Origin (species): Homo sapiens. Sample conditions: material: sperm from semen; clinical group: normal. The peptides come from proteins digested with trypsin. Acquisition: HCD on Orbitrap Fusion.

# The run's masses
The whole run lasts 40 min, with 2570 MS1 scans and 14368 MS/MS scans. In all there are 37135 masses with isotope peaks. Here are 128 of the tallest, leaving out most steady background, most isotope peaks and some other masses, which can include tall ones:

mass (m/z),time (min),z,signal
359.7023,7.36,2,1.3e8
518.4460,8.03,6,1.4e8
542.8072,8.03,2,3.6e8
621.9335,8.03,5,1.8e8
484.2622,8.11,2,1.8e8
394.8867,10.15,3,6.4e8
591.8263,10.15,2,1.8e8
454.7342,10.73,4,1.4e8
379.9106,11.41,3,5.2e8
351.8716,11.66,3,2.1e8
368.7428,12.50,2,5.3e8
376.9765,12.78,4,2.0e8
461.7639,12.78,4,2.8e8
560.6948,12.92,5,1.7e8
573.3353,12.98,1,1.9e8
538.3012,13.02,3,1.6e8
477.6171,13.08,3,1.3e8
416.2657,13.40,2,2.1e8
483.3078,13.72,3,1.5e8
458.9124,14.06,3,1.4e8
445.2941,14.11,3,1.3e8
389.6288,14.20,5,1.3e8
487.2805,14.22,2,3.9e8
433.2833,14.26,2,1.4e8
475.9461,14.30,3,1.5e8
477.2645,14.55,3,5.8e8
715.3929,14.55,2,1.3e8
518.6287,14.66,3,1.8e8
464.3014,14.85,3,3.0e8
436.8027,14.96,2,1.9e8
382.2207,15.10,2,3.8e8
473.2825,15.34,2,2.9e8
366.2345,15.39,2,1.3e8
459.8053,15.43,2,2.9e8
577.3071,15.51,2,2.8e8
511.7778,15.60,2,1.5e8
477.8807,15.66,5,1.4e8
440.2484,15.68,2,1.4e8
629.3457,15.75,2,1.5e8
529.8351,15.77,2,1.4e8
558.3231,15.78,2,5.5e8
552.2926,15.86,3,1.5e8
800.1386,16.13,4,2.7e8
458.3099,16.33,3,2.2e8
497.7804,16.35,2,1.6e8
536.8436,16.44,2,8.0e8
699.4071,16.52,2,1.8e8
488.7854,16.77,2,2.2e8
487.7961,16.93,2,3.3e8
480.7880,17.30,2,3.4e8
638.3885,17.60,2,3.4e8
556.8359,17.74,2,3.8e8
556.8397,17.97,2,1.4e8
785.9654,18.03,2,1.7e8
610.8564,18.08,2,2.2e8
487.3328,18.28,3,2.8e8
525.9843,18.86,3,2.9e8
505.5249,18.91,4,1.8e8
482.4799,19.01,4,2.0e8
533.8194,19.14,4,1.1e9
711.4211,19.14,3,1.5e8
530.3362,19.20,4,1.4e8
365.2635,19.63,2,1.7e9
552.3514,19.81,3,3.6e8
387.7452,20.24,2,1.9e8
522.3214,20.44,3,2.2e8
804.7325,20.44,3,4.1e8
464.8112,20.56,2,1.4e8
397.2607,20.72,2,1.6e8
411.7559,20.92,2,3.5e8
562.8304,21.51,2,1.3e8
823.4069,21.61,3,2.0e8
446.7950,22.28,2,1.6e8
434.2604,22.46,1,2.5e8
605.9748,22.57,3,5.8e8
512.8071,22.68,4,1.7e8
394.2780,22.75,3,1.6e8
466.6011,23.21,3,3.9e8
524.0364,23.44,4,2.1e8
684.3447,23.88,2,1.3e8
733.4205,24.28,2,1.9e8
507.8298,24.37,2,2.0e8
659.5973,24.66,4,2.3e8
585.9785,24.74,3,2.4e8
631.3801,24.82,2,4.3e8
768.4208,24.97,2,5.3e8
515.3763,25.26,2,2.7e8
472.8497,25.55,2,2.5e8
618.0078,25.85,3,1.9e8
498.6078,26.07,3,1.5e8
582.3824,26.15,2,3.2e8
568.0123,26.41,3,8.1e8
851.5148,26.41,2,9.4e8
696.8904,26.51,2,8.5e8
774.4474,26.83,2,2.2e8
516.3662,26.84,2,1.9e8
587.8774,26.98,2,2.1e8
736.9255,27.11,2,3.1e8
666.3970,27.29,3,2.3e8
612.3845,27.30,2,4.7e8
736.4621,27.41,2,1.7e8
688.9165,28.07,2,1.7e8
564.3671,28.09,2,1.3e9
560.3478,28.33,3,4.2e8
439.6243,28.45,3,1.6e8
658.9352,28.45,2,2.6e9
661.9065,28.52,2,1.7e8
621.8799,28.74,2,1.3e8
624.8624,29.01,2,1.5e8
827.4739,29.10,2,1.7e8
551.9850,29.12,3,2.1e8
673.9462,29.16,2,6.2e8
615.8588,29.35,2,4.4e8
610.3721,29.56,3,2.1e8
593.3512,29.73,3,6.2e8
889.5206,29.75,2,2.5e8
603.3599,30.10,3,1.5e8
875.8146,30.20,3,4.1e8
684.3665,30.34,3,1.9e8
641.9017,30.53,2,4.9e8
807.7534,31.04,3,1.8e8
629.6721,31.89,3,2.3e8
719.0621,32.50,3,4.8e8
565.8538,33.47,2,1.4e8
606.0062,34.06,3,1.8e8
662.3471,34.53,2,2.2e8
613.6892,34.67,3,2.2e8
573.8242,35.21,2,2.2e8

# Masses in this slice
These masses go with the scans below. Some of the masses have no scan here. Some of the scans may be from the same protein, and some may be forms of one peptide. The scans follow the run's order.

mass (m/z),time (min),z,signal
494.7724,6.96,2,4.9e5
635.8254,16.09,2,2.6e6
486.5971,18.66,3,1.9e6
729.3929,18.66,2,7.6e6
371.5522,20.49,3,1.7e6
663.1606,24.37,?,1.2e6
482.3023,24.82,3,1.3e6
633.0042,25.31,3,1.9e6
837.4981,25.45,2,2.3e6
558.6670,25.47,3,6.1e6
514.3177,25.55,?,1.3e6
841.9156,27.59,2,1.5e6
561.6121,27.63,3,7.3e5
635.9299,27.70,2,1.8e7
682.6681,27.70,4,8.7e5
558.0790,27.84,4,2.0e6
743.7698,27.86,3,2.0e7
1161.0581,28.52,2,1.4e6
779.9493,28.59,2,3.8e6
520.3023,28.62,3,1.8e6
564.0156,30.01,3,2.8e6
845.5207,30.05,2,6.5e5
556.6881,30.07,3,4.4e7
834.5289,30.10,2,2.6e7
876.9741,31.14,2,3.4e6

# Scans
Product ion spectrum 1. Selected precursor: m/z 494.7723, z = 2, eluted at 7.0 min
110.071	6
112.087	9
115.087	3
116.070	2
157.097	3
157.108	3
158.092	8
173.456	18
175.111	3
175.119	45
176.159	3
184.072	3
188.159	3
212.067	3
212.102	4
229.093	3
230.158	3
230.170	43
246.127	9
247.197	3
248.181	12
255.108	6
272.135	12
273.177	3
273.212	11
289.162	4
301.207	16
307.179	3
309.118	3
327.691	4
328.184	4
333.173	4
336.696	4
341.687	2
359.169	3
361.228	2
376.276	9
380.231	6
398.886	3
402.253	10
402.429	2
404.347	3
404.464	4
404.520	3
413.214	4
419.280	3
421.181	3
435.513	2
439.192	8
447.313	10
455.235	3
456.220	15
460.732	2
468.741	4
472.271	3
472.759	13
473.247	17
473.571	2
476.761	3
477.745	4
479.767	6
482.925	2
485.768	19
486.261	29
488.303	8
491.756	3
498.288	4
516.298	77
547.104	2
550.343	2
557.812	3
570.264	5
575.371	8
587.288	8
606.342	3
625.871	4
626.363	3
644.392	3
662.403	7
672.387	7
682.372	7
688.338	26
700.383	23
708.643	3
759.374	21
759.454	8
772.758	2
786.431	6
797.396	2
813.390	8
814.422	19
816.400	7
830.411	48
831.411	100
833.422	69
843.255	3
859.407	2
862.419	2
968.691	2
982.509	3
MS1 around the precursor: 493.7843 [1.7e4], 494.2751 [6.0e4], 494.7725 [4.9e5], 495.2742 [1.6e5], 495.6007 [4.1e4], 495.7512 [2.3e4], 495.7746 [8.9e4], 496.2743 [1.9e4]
Peak assignments:
y1 +R	175.12
y2 +N	289.16
y4 +PS	473.25
y5 +N	587.29
y6 +T	688.34
b1 +(+229.16)-A	301.21
b2 +T	402.25
b3 +N	516.30
b5 +PS	700.38
b6 +N	814.42
y1-H2O	157.11
y1-NH3	158.09
y2-NH3	272.14
y3-NH3	359.17
y4-H2O	455.24
y4-NH3	456.22
y5-NH3	570.26
b3-H2O	498.29
b5-H2O	682.37
b6-NH3	797.40
a1	273.21
a3	488.30
a5	672.39
a6	786.43
precursor-H2O^2+	485.77
precursor-NH3^2+	486.26
R-NH3 immonium	112.09
cleaved tag	230.17
First choice: (+229.16)-ATNPSNR
Conf.: high
Other possibilities: none found

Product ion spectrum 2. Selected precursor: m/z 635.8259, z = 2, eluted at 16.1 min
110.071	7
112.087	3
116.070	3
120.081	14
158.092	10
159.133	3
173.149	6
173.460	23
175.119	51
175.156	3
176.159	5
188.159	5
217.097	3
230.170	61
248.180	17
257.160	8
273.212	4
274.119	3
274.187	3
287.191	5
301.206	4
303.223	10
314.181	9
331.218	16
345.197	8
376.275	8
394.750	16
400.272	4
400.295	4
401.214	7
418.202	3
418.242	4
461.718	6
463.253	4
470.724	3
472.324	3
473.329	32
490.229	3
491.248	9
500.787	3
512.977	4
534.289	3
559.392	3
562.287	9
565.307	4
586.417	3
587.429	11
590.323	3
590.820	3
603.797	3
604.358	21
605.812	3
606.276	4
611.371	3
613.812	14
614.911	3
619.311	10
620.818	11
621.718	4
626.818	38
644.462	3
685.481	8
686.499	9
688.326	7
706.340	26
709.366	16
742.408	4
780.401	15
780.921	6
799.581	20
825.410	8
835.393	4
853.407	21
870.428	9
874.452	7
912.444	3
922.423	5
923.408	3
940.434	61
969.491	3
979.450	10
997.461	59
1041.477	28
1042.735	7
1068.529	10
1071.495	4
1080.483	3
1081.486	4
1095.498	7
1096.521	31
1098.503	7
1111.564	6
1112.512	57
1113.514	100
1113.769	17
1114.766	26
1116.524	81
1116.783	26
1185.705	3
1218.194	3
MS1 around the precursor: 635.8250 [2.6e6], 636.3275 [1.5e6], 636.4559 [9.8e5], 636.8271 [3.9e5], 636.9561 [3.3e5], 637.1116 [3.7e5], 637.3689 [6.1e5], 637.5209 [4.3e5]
Peak assignments:
y1 +R	175.12
y2 +V	274.19
y4 +SG	418.24
y5 +F	565.31
y7 +GS	709.37
y8 +A	780.40
y9^2+ +C(+57.02)	470.72
b1 +(+229.16)-T	331.22
b2 +C(+57.02)	491.25
b3 +A	562.29
b4 +G	619.31
b5 +S	706.34
b6 +F	853.41
b7 +S	940.43
b8 +G	997.46
b9 +V	1096.52
y1-NH3	158.09
y2-NH3	257.16
y3-NH3	314.18
y4-NH3	401.21
y9-NH3	923.41
y9-H2O^2+	461.72
b5-H2O	688.33
b6-H2O	835.39
b7-H2O	922.42
b8-H2O	979.45
a1	303.22
a2	463.25
a3	534.29
a6	825.41
a7	912.44
a9	1068.53
precursor-H2O^2+	626.82
R-NH3 immonium	112.09
F immonium	120.08
cleaved tag	230.17
First choice: (+229.16)-TC(+57.02)AGSFSGVR
Conf.: high
Other possibilities: none found

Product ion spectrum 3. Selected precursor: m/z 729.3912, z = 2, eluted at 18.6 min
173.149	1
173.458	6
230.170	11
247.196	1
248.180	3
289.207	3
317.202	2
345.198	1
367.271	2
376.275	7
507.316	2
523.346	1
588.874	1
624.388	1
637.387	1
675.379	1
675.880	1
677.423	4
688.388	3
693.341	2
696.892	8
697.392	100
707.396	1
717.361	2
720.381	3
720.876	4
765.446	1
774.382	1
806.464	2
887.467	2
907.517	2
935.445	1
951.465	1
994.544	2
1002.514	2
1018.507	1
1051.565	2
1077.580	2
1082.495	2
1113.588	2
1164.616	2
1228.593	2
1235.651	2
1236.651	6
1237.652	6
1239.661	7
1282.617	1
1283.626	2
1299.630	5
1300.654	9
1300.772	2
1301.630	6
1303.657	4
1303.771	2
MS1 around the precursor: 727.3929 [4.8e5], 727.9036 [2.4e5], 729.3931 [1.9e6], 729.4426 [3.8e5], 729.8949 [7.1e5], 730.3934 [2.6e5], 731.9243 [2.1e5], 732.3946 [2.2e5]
Peak assignments:
y1 +K(+229.16)	376.28
y2 +M	507.32
y4 +GL	677.42
y5 +E	806.46
y6 +T	907.52
y7 +S	994.54
b1 +(+229.16)-S	317.20
b7	951.47
y8-CH4SO	1077.58
b5-CH4SO	717.36
b6-CH4SO	774.38
b7-CH4SO	887.47
b8-CH4SO	1018.51
a1	289.21
precursor-CH4SO^2+	697.39
precursor-H2O^2+	720.38
precursor-NH3^2+	720.88
cleaved tag	230.17
First choice: (+229.16)-SM(+15.99)STEGLMK(+229.16)
Conf.: fairly high
Other possibilities: none found

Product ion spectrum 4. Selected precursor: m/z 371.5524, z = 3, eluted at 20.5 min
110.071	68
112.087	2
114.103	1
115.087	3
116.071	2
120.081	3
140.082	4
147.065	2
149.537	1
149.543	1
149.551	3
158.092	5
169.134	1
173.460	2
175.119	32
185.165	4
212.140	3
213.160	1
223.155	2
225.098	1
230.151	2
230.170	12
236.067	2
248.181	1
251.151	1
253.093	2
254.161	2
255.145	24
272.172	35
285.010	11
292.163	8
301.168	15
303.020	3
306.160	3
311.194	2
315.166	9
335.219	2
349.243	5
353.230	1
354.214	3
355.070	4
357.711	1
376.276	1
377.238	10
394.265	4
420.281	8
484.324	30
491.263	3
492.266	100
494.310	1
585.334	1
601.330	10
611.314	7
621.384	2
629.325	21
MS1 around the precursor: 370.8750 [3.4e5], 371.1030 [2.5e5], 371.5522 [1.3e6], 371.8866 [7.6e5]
Peak assignments:
y1 +R	175.12
y2 +P	272.17
y4 +LV	484.32
y5 +H	621.38
y5^2+	311.19
b1 +(+229.16)-F	377.24
b2 +N(+0.98)	492.27
b3 +H	629.33
b3^2+	315.17
y1-NH3	158.09
y2-H2O	254.16
y2-NH3	255.15
y3-H2O	353.23
y3-NH3	354.21
b3-H2O	611.31
b3-H2O^2+	306.16
a1	349.24
a3	601.33
internal-LV-CO	185.17
internal-LV	213.16
internal-HL-CO	223.16
internal-N(+0.98)H-CO	225.10
internal-HL	251.15
internal-N(+0.98)H	253.09
H immonium	110.07
R-NH3 immonium	112.09
F immonium	120.08
cleaved tag	230.17
First choice: (+229.16)-FN(+0.98)HLVPR
Conf.: fairly high
Other possibilities: none found

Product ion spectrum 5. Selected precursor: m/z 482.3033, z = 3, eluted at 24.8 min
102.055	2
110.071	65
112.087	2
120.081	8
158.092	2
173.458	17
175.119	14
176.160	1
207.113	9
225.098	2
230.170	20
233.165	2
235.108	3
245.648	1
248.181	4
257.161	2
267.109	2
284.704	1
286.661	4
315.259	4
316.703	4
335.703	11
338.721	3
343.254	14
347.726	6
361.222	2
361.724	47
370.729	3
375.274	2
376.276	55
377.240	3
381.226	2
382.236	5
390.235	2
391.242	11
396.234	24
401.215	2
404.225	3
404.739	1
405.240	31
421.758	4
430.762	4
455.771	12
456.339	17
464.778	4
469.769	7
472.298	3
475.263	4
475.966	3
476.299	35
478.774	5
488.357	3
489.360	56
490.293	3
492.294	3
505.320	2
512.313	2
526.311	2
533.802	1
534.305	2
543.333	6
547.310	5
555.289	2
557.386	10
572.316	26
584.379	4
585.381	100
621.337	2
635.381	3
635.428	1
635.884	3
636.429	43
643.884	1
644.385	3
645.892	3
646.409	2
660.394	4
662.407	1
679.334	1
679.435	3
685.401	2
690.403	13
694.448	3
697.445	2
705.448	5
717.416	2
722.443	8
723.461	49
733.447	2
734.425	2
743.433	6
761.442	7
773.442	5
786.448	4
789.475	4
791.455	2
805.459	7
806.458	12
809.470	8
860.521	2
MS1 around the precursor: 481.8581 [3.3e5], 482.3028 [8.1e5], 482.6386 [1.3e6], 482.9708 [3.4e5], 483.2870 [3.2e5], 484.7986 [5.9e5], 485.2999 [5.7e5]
Peak assignments:
y1 +K(+229.16)	376.28
y2 +I	489.36
y3 +F	636.43
y4 +S	723.46
y5 +H	860.52
y5^2+	430.76
b1 +(+229.16)-L	343.25
b2 +L	456.34
b3 +E	585.38
b4 +H	722.44
b4^2+	361.72
b5 +S	809.47
b5^2+	405.24
b6^2+ +F	478.77
y4-H2O	705.45
y5-H2O^2+	421.76
b5-H2O	791.46
b5-H2O^2+	396.23
b6-H2O^2+	469.77
b7-H2O^2+	526.31
a1	315.26
a3	557.39
a4	694.45
precursor-H2O^3+	476.30
internal-SF-CO	207.11
internal-HS	225.10
internal-SF	235.11
internal-EH	267.11
E immonium	102.06
H immonium	110.07
F immonium	120.08
cleaved tag	230.17
First choice: (+229.16)-LLEHSFIK(+229.16)
Conf.: high
Other possibilities: none found

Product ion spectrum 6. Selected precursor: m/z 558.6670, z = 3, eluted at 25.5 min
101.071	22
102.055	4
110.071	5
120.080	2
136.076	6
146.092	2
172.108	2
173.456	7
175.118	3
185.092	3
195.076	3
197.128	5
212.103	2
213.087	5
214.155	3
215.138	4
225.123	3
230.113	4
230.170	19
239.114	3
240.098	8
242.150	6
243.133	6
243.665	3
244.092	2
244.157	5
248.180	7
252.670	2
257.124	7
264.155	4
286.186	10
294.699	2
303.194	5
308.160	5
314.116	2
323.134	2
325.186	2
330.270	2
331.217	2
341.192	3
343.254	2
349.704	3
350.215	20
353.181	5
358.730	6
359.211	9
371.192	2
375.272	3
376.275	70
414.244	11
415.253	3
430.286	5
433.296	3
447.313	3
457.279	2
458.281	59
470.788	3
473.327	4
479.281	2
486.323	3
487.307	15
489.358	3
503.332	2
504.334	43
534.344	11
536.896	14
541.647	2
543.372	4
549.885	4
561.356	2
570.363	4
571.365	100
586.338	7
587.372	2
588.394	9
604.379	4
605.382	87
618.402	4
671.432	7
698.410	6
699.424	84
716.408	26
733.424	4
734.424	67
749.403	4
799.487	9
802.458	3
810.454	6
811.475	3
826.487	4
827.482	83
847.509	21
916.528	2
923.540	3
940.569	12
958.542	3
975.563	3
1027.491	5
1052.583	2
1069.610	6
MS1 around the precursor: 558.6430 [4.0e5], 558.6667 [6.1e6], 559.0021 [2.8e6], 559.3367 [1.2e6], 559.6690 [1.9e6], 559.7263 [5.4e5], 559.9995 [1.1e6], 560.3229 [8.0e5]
Peak assignments:
y1 +K(+229.16)	376.28
y2 +Q	504.33
y2^2+	252.67
y3 +T	605.38
y3^2+	303.19
y4 +E	734.42
y5 +L	847.51
y6 +Q	975.56
b1 +(+229.16)-E	359.21
b2 +V	458.28
b3 +L	571.37
b4 +Q	699.42
b5 +Q	827.48
b6 +L	940.57
b7 +E	1069.61
y2-H2O	486.32
y2-NH3	487.31
y2-NH3^2+	244.16
y3-H2O	587.37
y4-H2O	716.41
y5-H2O^2+	415.25
y6-NH3	958.54
y6-H2O^2+	479.28
b5-NH3	810.45
b6-NH3	923.54
b7-NH3	1052.58
a1	331.22
a2	430.29
a3	543.37
a4	671.43
a5	799.49
internal-TQ-H2O	212.10
internal-LQ-CO	214.16
internal-LE-CO	215.14
internal-LE-H2O	225.12
internal-TQ	230.11
internal-LQ	242.15
internal-LE	243.13
internal-QQ	257.12
internal-QLE-H2O	353.18
internal-QLE	371.19
Q immonium	101.07
E immonium	102.06
cleaved tag	230.17
First choice: (+229.16)-EVLQQLETQK(+229.16)
Conf.: high
Other possibilities: none found

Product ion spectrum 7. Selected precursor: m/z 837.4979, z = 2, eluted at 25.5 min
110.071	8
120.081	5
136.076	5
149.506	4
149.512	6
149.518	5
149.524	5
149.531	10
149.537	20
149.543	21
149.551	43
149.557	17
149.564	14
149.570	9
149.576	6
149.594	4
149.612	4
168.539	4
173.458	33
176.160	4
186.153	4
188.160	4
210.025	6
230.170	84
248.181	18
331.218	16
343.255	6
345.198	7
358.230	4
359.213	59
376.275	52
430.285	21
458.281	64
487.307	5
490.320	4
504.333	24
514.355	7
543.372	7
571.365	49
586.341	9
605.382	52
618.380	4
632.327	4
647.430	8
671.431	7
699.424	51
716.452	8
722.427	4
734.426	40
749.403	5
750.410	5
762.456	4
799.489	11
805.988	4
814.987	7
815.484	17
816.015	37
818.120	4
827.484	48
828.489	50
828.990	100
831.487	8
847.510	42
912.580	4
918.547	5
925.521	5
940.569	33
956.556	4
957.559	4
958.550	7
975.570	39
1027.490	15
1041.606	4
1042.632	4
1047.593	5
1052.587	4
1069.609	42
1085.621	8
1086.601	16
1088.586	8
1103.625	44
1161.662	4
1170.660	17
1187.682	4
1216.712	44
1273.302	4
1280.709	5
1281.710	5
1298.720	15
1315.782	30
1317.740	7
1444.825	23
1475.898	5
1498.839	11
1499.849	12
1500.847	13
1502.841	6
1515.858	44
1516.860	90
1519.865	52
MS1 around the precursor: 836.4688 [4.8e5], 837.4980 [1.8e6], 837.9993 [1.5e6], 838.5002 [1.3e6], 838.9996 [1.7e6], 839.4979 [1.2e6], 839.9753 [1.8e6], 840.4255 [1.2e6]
The same neutral mass as scan 6, at another charge and at about the same time. Shared peaks include that scan's b6, b7, y1, y2, y3, y4, y5 and y6.
Peak assignments:
y1 +K(+229.16)	376.28
y2 +Q	504.33
y3 +T	605.38
y4 +E	734.43
y5 +L	847.51
y6 +Q	975.57
y7 +Q	1103.63
y8 +L	1216.71
y9 +V	1315.78
b1 +(+229.16)-E	359.21
b2 +V	458.28
b3 +L	571.37
b4 +Q	699.42
b5 +Q	827.48
b6 +L	940.57
b7 +E	1069.61
b8 +T	1170.66
b9 +Q	1298.72
y2-NH3	487.31
y6-H2O	957.56
y6-NH3	958.55
y7-H2O	1085.62
y7-NH3	1086.60
b7-NH3	1052.59
b9-H2O	1280.71
a1	331.22
a2	430.29
a3	543.37
a4	671.43
a5	799.49
precursor-H2O^2+	828.49
precursor-NH3^2+	828.99
cleaved tag	230.17
b9-H2O iso1	1281.71
First choice: (+229.16)-EVLQQLETQK(+229.16)
Conf.: high
Other possibilities: none found

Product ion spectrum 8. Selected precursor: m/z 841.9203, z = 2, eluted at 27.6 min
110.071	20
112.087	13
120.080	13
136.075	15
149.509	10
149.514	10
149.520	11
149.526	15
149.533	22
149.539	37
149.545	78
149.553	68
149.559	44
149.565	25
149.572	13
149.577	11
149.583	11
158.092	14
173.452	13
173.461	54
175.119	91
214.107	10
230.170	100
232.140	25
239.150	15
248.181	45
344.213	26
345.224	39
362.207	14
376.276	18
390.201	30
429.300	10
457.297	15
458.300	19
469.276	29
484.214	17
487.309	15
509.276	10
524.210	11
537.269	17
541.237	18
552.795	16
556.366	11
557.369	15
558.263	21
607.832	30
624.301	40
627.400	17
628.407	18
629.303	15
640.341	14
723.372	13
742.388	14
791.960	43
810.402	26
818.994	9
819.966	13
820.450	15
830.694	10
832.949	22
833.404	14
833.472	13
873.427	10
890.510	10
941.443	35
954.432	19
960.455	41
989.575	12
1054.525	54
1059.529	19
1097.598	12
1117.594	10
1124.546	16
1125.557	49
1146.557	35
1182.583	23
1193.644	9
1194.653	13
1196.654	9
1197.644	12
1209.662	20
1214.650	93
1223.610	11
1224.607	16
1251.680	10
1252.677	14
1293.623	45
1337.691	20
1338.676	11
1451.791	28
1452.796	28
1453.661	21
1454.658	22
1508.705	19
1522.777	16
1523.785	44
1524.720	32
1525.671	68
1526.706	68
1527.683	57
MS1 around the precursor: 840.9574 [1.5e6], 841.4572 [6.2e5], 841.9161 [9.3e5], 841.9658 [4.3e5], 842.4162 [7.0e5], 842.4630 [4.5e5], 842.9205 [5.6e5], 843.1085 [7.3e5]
Peak assignments:
y1 +R	175.12
y5	558.26
y6 +A	629.30
y7 +L	742.39
y8 +M	873.43
y9 +S	960.46
y10 +V	1059.53
y11 +S	1146.56
y12 +F	1293.62
b1 +(+229.16)-C(+57.02)	390.20
b2 +F	537.27
b3 +S	624.30
b4 +V	723.37
b5 +S	810.40
b6 +M	941.44
b7 +L	1054.53
b8 +A	1125.56
b9 +G	1182.58
b12 +PND	1508.71
y1-NH3	158.09
y4-NH3	484.21
y5-NH3	541.24
a1	362.21
a2	509.28
precursor-NH3^2+	833.40
R-NH3 immonium	112.09
F immonium	120.08
cleaved tag	230.17
First choice: (+229.16)-C(+57.02)FSVSMLAGPNDR
Conf.: fairly high
Other possibilities: none found

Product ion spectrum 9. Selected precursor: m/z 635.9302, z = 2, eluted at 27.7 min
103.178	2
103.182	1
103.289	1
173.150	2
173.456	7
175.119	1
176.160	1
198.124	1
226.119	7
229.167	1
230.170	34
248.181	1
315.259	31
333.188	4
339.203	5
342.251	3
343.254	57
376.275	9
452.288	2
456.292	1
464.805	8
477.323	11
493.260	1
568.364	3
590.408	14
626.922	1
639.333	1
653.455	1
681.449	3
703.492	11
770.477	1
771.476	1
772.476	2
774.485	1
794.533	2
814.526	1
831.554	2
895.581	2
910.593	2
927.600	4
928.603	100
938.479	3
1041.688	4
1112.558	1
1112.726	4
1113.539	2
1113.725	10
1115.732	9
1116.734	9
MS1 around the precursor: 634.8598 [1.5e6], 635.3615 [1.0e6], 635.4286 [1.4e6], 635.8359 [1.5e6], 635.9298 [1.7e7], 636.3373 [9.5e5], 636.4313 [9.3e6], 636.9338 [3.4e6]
Peak assignments:
y1 +K(+229.16)	376.28
y2 +T	477.32
y3 +L	590.41
y4 +I	703.49
y5 +Q	831.55
y6 +P	928.60
y6^2+	464.81
b1 +(+229.16)-I	343.25
b3 +PQ	568.36
b4 +I	681.45
b5 +L	794.53
b6 +T	895.58
y5-NH3	814.53
y6-H2O	910.59
y6-NH3^2+	456.29
a1	315.26
a4	653.46
precursor-H2O^2+	626.92
internal-PQ-CO	198.12
internal-PQ	226.12
internal-PQI	339.20
internal-PQIL	452.29
cleaved tag	230.17
First choice: (+229.16)-IPQILTK(+229.16)
Conf.: high
Other possibilities: none found

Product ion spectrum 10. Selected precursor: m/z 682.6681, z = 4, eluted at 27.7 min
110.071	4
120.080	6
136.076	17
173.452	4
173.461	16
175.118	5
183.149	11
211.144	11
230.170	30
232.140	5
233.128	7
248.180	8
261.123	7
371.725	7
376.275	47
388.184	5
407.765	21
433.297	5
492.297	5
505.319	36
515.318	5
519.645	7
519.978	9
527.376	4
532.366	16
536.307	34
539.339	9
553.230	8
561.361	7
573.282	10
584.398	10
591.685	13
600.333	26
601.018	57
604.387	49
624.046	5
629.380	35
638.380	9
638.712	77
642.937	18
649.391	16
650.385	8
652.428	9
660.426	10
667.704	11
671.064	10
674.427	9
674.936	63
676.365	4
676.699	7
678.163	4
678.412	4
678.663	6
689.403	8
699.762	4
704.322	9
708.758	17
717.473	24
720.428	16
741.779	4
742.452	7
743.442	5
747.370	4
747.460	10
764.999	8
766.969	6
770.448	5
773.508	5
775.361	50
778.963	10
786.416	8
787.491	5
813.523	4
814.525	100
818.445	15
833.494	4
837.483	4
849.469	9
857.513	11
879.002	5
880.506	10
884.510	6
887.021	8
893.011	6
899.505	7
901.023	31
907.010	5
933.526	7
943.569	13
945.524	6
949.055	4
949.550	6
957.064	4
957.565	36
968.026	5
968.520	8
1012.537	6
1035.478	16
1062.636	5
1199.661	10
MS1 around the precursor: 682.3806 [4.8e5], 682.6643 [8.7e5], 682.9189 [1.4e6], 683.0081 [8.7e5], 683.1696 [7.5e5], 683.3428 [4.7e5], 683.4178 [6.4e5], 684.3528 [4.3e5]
Peak assignments:
y1 +K(+229.16)	376.28
y2 +E	505.32
y3 +V	604.39
y4 +L	717.47
y5 +P	814.53
y5^2+	407.77
y9^2+	765.00
b4^2+	371.73
b6^2+ +LQ	492.30
b8 +TD	1199.66
b8^2+	600.33
b9^2+ +K(+229.16)	778.96
b9^3+	519.65
b11^2+ +PF	901.02
b11^3+	601.02
b12^2+ +I	957.57
b12^3+	638.71
b13^3+ +P	671.06
b14^2+ +L	1062.64
b14^3+	708.76
b15^3+ +V	741.78
b9-NH3^2+	770.45
b12-NH3^2+	949.06
precursor-H2O^4+	678.16
precursor-NH3^4+	678.41
internal-IP-CO	183.15
internal-IP	211.14
F immonium	120.08
cleaved tag	230.17
b9^3+ iso1	519.98
precursor-NH3^4+ iso1	678.66
b12-NH3^2+ iso1	949.55
First choice: (+229.16)-LRNELQTDK(+229.16)PFIPLVEK(+229.16)
Conf.: high
Other possibilities: none found
Likely co-fragmented peptide: (+229.16)-DNNMAPYYEALC(+57.02)K(+229.16) (3+), giving y2 536.31, b3 573.28, y3 649.39, b4 704.32, y4 720.43, b5 775.36, y5 849.47, y6 1012.54, b7 1035.48

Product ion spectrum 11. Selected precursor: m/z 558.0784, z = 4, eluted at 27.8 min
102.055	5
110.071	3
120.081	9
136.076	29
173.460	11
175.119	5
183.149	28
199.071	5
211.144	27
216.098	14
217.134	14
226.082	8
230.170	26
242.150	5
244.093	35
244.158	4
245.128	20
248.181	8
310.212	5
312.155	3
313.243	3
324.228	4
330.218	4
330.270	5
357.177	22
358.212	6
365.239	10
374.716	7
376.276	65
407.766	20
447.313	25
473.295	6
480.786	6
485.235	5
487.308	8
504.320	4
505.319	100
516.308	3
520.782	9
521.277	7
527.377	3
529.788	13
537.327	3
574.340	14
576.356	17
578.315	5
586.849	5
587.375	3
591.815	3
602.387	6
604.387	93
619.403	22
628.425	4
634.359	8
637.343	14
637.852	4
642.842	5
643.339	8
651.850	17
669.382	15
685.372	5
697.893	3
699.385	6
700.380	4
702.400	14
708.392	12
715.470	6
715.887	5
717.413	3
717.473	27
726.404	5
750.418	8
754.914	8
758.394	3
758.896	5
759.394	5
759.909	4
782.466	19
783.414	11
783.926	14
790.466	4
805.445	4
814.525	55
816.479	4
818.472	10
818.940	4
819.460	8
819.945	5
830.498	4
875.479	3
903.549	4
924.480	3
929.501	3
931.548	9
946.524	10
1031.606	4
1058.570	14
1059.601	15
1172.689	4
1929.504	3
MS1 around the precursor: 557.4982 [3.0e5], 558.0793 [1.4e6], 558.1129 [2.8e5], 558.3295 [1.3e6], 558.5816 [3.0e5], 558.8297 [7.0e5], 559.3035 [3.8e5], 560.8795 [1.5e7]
Relative to scan 10, the neutral mass is about 498.36 Da lighter. Recurring here: that scan's y1, y2, y3, y4, y5 and y5^2+. Moved by the same mass, divided by the ion's charge: scan 10's b9^2+ to 529.79 (b7^2+ here), b11^2+ to 651.85 (b9^2+ here), b12^2+ to 708.39 (b10^2+ here).
Peak assignments:
y1 +K(+229.16)	376.28
y2 +E	505.32
y3 +V	604.39
y4 +L	717.47
y5 +P	814.53
y5^2+	407.77
b2 +NE	244.09
b3 +L	357.18
b4 +Q	485.24
b7 +TDK(+229.16)	1058.57
b7^2+	529.79
b8^2+ +P	578.32
b9^2+ +F	651.85
b10^2+ +I	708.39
y2-H2O	487.31
y2-H2O^2+	244.16
b2-H2O	226.08
b7-H2O^2+	520.78
b7-NH3^2+	521.28
b9-H2O^2+	642.84
b9-NH3^2+	643.34
b10-H2O^2+	699.39
a2	216.10
internal-IP-CO	183.15
internal-IP	211.14
internal-PF-CO	217.13
internal-LQ	242.15
internal-PF	245.13
internal-PLV	310.21
internal-IPL	324.23
internal-PFI	358.21
internal-DK(+229.16)	473.30
internal-TDK(+229.16)	574.34
internal-K(+229.16)PF	602.39
internal-QTDK(+229.16)	702.40
internal-K(+229.16)PFI	715.47
internal-DK(+229.16)PF	717.41
E immonium	102.06
F immonium	120.08
cleaved tag	230.17
First choice: NELQTDK(+229.16)PFIPLVEK(+229.16)
Conf.: high
Other possibilities: none found

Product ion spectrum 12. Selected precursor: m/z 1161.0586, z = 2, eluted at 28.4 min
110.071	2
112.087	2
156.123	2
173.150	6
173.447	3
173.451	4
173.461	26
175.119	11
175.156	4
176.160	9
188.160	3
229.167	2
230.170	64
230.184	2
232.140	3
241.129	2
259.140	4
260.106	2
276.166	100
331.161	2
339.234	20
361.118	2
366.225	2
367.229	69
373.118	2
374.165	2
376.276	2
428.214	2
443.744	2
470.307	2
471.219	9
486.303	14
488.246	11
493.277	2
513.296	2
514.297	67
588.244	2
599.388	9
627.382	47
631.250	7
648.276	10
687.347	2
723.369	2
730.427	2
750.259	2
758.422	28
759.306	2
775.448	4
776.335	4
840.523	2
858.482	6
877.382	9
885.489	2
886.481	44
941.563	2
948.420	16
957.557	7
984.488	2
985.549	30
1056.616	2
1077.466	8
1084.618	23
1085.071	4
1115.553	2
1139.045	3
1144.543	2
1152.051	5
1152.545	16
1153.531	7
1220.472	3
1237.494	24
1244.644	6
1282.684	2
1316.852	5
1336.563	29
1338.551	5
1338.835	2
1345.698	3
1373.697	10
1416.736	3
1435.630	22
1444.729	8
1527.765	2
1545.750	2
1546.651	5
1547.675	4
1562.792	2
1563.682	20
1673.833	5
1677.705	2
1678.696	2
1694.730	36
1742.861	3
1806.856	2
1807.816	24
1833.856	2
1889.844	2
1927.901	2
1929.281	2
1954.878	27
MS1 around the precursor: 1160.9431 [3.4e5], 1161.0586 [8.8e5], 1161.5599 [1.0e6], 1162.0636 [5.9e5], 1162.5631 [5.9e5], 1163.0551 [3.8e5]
Peak assignments:
y1 +R	175.12
y2 +T	276.17
y4 +PD	488.25
y5 +C(+57.02)	648.28
y6 +Q	776.34
y7 +T	877.38
y8 +A	948.42
y9 +E	1077.47
y10 +C(+57.02)	1237.49
y11 +V	1336.56
y12 +V	1435.63
y13 +Q	1563.68
y14 +M	1694.73
y15 +I	1807.82
y16 +F	1954.88
b1 +(+229.16)-H	367.23
b2 +F	514.30
b3 +I	627.38
b4 +M	758.42
b5 +Q	886.48
b6 +V	985.55
b7 +V	1084.62
b8 +C(+57.02)	1244.64
b9 +E	1373.70
b9^2+	687.35
b10 +A	1444.73
b12 +TQ	1673.83
b13 +C(+57.02)	1833.86
y2-NH3	259.14
y3-NH3	374.17
y4-NH3	471.22
y5-NH3	631.25
y6-NH3	759.31
y10-NH3	1220.47
y13-NH3	1546.65
y14-NH3	1677.71
b11-H2O	1527.77
a1	339.23
a2	486.30
a3	599.39
a4	730.43
a5	858.48
a6	957.56
a7	1056.62
a9	1345.70
a10	1416.74
precursor-H2O^2+	1152.05
precursor-NH3^2+	1152.55
internal-MQ	260.11
internal-C(+57.02)EA	361.12
internal-C(+57.02)PD	373.12
H immonium	110.07
R-NH3 immonium	112.09
cleaved tag	230.17
y14-NH3 iso1	1678.70
First choice: (+229.16)-HFIMQVVC(+57.02)EATQC(+57.02)PDTR
Conf.: high
Other possibilities: none found

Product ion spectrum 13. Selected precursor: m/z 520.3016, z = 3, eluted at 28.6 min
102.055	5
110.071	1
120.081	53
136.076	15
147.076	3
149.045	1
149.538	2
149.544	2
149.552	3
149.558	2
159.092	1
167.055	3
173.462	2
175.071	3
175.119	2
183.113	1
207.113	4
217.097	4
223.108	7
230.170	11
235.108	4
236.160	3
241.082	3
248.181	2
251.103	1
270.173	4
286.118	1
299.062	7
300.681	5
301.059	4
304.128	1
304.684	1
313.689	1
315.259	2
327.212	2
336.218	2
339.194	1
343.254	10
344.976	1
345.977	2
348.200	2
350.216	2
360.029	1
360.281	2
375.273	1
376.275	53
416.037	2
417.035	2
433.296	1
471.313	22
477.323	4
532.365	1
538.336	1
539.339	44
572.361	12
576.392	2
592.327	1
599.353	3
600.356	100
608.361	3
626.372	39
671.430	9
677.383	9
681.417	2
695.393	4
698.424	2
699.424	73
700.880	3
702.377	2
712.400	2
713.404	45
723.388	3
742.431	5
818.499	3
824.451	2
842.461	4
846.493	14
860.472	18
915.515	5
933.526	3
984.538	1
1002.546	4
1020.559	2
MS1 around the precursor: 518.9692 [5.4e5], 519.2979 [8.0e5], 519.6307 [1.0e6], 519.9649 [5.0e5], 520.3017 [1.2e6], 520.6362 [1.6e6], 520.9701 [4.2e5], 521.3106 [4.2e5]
Peak assignments:
y1 +K(+229.16)	376.28
y2 +Y	539.34
y2^2+	270.17
y3 +S	626.37
y3^2+	313.69
y4 +S	713.40
y5 +F	860.47
b1 +(+229.16)-I	343.25
b2 +Q	471.31
b3 +E	600.36
b4 +V	699.42
b5 +F	846.49
b6 +S	933.53
b7 +S	1020.56
y3-H2O	608.36
y3-H2O^2+	304.68
y4-H2O	695.39
y4-H2O^2+	348.20
y5-H2O	842.46
b4-H2O	681.42
b6-H2O	915.52
b7-H2O	1002.55
a1	315.26
a3	572.36
a4	671.43
a5	818.50
internal-SS-CO	147.08
internal-SS	175.07
internal-FS-CO	207.11
internal-FS-H2O	217.10
internal-SY-CO	223.11
internal-FS	235.11
internal-SY	251.10
E immonium	102.06
F immonium	120.08
Y immonium	136.08
cleaved tag	230.17
First choice: (+229.16)-IQEVFSSYK(+229.16)
Conf.: high
Other possibilities: none found

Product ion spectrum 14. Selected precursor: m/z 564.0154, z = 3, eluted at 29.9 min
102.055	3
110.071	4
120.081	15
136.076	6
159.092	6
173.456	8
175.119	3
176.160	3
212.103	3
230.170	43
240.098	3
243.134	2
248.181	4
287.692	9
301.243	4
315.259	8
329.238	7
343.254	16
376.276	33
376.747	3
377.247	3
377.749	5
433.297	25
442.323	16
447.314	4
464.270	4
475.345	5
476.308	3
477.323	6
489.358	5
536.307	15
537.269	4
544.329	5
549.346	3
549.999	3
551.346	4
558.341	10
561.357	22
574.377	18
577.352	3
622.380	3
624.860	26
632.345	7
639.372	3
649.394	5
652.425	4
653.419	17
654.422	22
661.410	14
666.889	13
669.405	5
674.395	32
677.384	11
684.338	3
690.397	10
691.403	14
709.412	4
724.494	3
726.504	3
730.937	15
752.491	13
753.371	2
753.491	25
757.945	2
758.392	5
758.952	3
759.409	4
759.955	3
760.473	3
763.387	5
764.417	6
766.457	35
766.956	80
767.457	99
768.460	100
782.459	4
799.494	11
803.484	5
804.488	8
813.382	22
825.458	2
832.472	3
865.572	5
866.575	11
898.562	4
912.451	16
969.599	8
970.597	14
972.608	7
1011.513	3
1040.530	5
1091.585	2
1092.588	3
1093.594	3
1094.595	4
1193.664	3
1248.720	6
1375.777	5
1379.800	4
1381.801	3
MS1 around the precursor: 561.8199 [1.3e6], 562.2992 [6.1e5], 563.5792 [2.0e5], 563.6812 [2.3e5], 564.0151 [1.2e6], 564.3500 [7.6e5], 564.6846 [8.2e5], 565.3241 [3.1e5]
Peak assignments:
y1 +K(+229.16)	376.28
y2 +G	433.30
y3 +Q	561.36
y5 +LE(+21.98)	825.46
y9	1248.72
y9^2+	624.86
y10^2+ +V	674.40
b1 +(+229.16)-I	343.25
b2 +V	442.32
b4 +PN	653.42
b5 +V	752.49
b6 +L	865.57
y3-NH3	544.33
a1	315.26
a5	724.49
precursor-NH3^3+	558.34
cleaved tag	230.17
First choice: (+229.16)-IVPNVLLEQGK(+229.16) + a sodium ion in place of a proton (+21.982 Da) (site open)
Conf.: fairly high
Other possibilities: none found

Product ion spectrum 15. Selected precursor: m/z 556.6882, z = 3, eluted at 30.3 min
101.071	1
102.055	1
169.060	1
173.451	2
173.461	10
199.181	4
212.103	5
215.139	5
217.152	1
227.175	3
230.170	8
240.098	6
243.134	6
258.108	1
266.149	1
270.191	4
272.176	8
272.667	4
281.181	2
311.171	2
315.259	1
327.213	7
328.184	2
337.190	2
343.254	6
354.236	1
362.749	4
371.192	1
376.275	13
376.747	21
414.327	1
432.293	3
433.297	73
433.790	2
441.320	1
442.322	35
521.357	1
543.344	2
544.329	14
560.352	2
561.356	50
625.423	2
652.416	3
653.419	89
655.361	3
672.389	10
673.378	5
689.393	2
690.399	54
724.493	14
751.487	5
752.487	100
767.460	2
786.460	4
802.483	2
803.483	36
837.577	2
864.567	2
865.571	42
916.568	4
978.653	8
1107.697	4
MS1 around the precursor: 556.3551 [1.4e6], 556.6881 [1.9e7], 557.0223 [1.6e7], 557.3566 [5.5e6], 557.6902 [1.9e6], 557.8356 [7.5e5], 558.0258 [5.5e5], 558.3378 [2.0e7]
Relative to scan 14, the neutral mass is about 21.98 Da lighter. Shared peaks include scan 14's b1, b2, b4, b5, b6, y1, y2 and y3. Shifted by that mass: that scan's y5 to 803.48.
Peak assignments:
y1 +K(+229.16)	376.28
y2 +G	433.30
y2^2+	217.15
y3 +Q	561.36
y3^2+	281.18
y4 +E	690.40
y5 +L	803.48
y6 +L	916.57
b1 +(+229.16)-I	343.25
b2 +V	442.32
b4 +PN	653.42
b5 +V	752.49
b6 +L	865.57
b7 +L	978.65
b8 +E	1107.70
y3-H2O	543.34
y3-NH3	544.33
y3-NH3^2+	272.67
y4-H2O	672.39
y4-NH3	673.38
y4-NH3^2+	337.19
y5-NH3	786.46
a1	315.26
a2	414.33
a4	625.42
a5	724.49
a6	837.58
internal-LL-CO	199.18
internal-PN	212.10
internal-LE-CO	215.14
internal-LL	227.18
internal-EQ-H2O	240.10
internal-LE	243.13
internal-EQ	258.11
internal-VPN	311.17
internal-LEQ	371.19
Q immonium	101.07
E immonium	102.06
cleaved tag	230.17
First choice: (+229.16)-IVPNVLLEQGK(+229.16)
Conf.: high
Other possibilities: none found

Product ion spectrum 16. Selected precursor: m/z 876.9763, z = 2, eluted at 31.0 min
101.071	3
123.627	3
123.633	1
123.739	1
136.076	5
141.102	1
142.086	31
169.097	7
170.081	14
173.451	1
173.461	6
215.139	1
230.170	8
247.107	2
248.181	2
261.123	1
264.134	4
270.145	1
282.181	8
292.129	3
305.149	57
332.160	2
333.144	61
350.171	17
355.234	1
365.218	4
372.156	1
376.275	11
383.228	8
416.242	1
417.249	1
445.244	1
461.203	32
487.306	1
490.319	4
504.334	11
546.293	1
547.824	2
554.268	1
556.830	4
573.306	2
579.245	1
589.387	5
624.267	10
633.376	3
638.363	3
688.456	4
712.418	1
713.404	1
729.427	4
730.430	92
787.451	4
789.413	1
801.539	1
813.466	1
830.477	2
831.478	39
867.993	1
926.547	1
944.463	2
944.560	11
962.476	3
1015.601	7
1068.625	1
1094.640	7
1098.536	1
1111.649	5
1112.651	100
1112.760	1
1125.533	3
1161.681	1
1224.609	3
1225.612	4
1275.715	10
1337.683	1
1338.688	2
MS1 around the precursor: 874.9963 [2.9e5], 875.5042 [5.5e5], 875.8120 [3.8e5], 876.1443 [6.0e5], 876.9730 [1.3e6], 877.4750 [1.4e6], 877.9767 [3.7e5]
Peak assignments: -
First choice: not identified
Seems to contain ions of: (+229.16)-TQGGSQSSYVLQTEELVVNK(+229.16) (3+), giving y1 376.28, y2 490.32, y3 589.39, y4 688.46, y5 801.54, b8 962.48, b9 1125.53, b10 1224.61, b11 1337.68

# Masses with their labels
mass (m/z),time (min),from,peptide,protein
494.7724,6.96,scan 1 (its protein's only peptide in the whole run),(+229.16)-ATNPSNR,GGA3 (rests on one peptide)
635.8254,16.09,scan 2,(+229.16)-TC(+57.02)AGSFSGVR,TBCEL
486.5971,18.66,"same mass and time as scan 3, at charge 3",(+229.16)-SM(+15.99)STEGLMK(+229.16),CS
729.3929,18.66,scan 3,(+229.16)-SM(+15.99)STEGLMK(+229.16),CS
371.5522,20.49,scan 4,(+229.16)-FN(+0.98)HLVPR,FNTB
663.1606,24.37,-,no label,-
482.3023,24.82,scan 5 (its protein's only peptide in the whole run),(+229.16)-LLEHSFIK(+229.16),MAP2K7 (rests on one peptide)
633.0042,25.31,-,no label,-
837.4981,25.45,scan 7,(+229.16)-EVLQQLETQK(+229.16),RABGGTA
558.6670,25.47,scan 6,(+229.16)-EVLQQLETQK(+229.16),RABGGTA
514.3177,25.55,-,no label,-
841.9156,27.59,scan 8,(+229.16)-C(+57.02)FSVSMLAGPNDR,UFD1
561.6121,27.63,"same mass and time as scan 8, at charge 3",(+229.16)-C(+57.02)FSVSMLAGPNDR,UFD1
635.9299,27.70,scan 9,(+229.16)-IPQILTK(+229.16),ARMT1
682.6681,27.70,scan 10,(+229.16)-LRNELQTDK(+229.16)PFIPLVEK(+229.16),ARMT1
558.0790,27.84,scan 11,NELQTDK(+229.16)PFIPLVEK(+229.16),ARMT1
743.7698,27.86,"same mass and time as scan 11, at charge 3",NELQTDK(+229.16)PFIPLVEK(+229.16),ARMT1
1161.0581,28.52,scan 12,(+229.16)-HFIMQVVC(+57.02)EATQC(+57.02)PDTR,KPNB1
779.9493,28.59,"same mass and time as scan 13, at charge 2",(+229.16)-IQEVFSSYK(+229.16),FNTB
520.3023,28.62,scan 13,(+229.16)-IQEVFSSYK(+229.16),FNTB
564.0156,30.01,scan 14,(+229.16)-IVPNVLLEQGK(+229.16) with a sodium ion in place of a proton (+21.982 Da); the site is not settled,CS
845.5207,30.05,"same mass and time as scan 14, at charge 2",(+229.16)-IVPNVLLEQGK(+229.16) with a sodium ion in place of a proton (+21.982 Da); the site is not settled,CS
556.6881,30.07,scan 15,(+229.16)-IVPNVLLEQGK(+229.16),CS
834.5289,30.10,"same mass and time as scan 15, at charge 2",(+229.16)-IVPNVLLEQGK(+229.16),CS
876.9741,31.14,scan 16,no label,-

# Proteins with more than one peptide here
- Scans 3, 14 and 15: 2 peptides of Citrate synthase, mitochondrial (CS, O75390). These scans cover residues 383-393 and 451-459 of its 466 residues.
- Scans 4 and 13: 2 peptides of Protein farnesyltransferase subunit beta (FNTB, P49356). These scans cover residues 55-70 of its 437 residues.
- Scans 9, 10 and 11: 3 peptides of Damage-control phosphatase ARMT1 (ARMT1, Q9H993). These scans cover residues 25-31 and 65-81 of its 441 residues.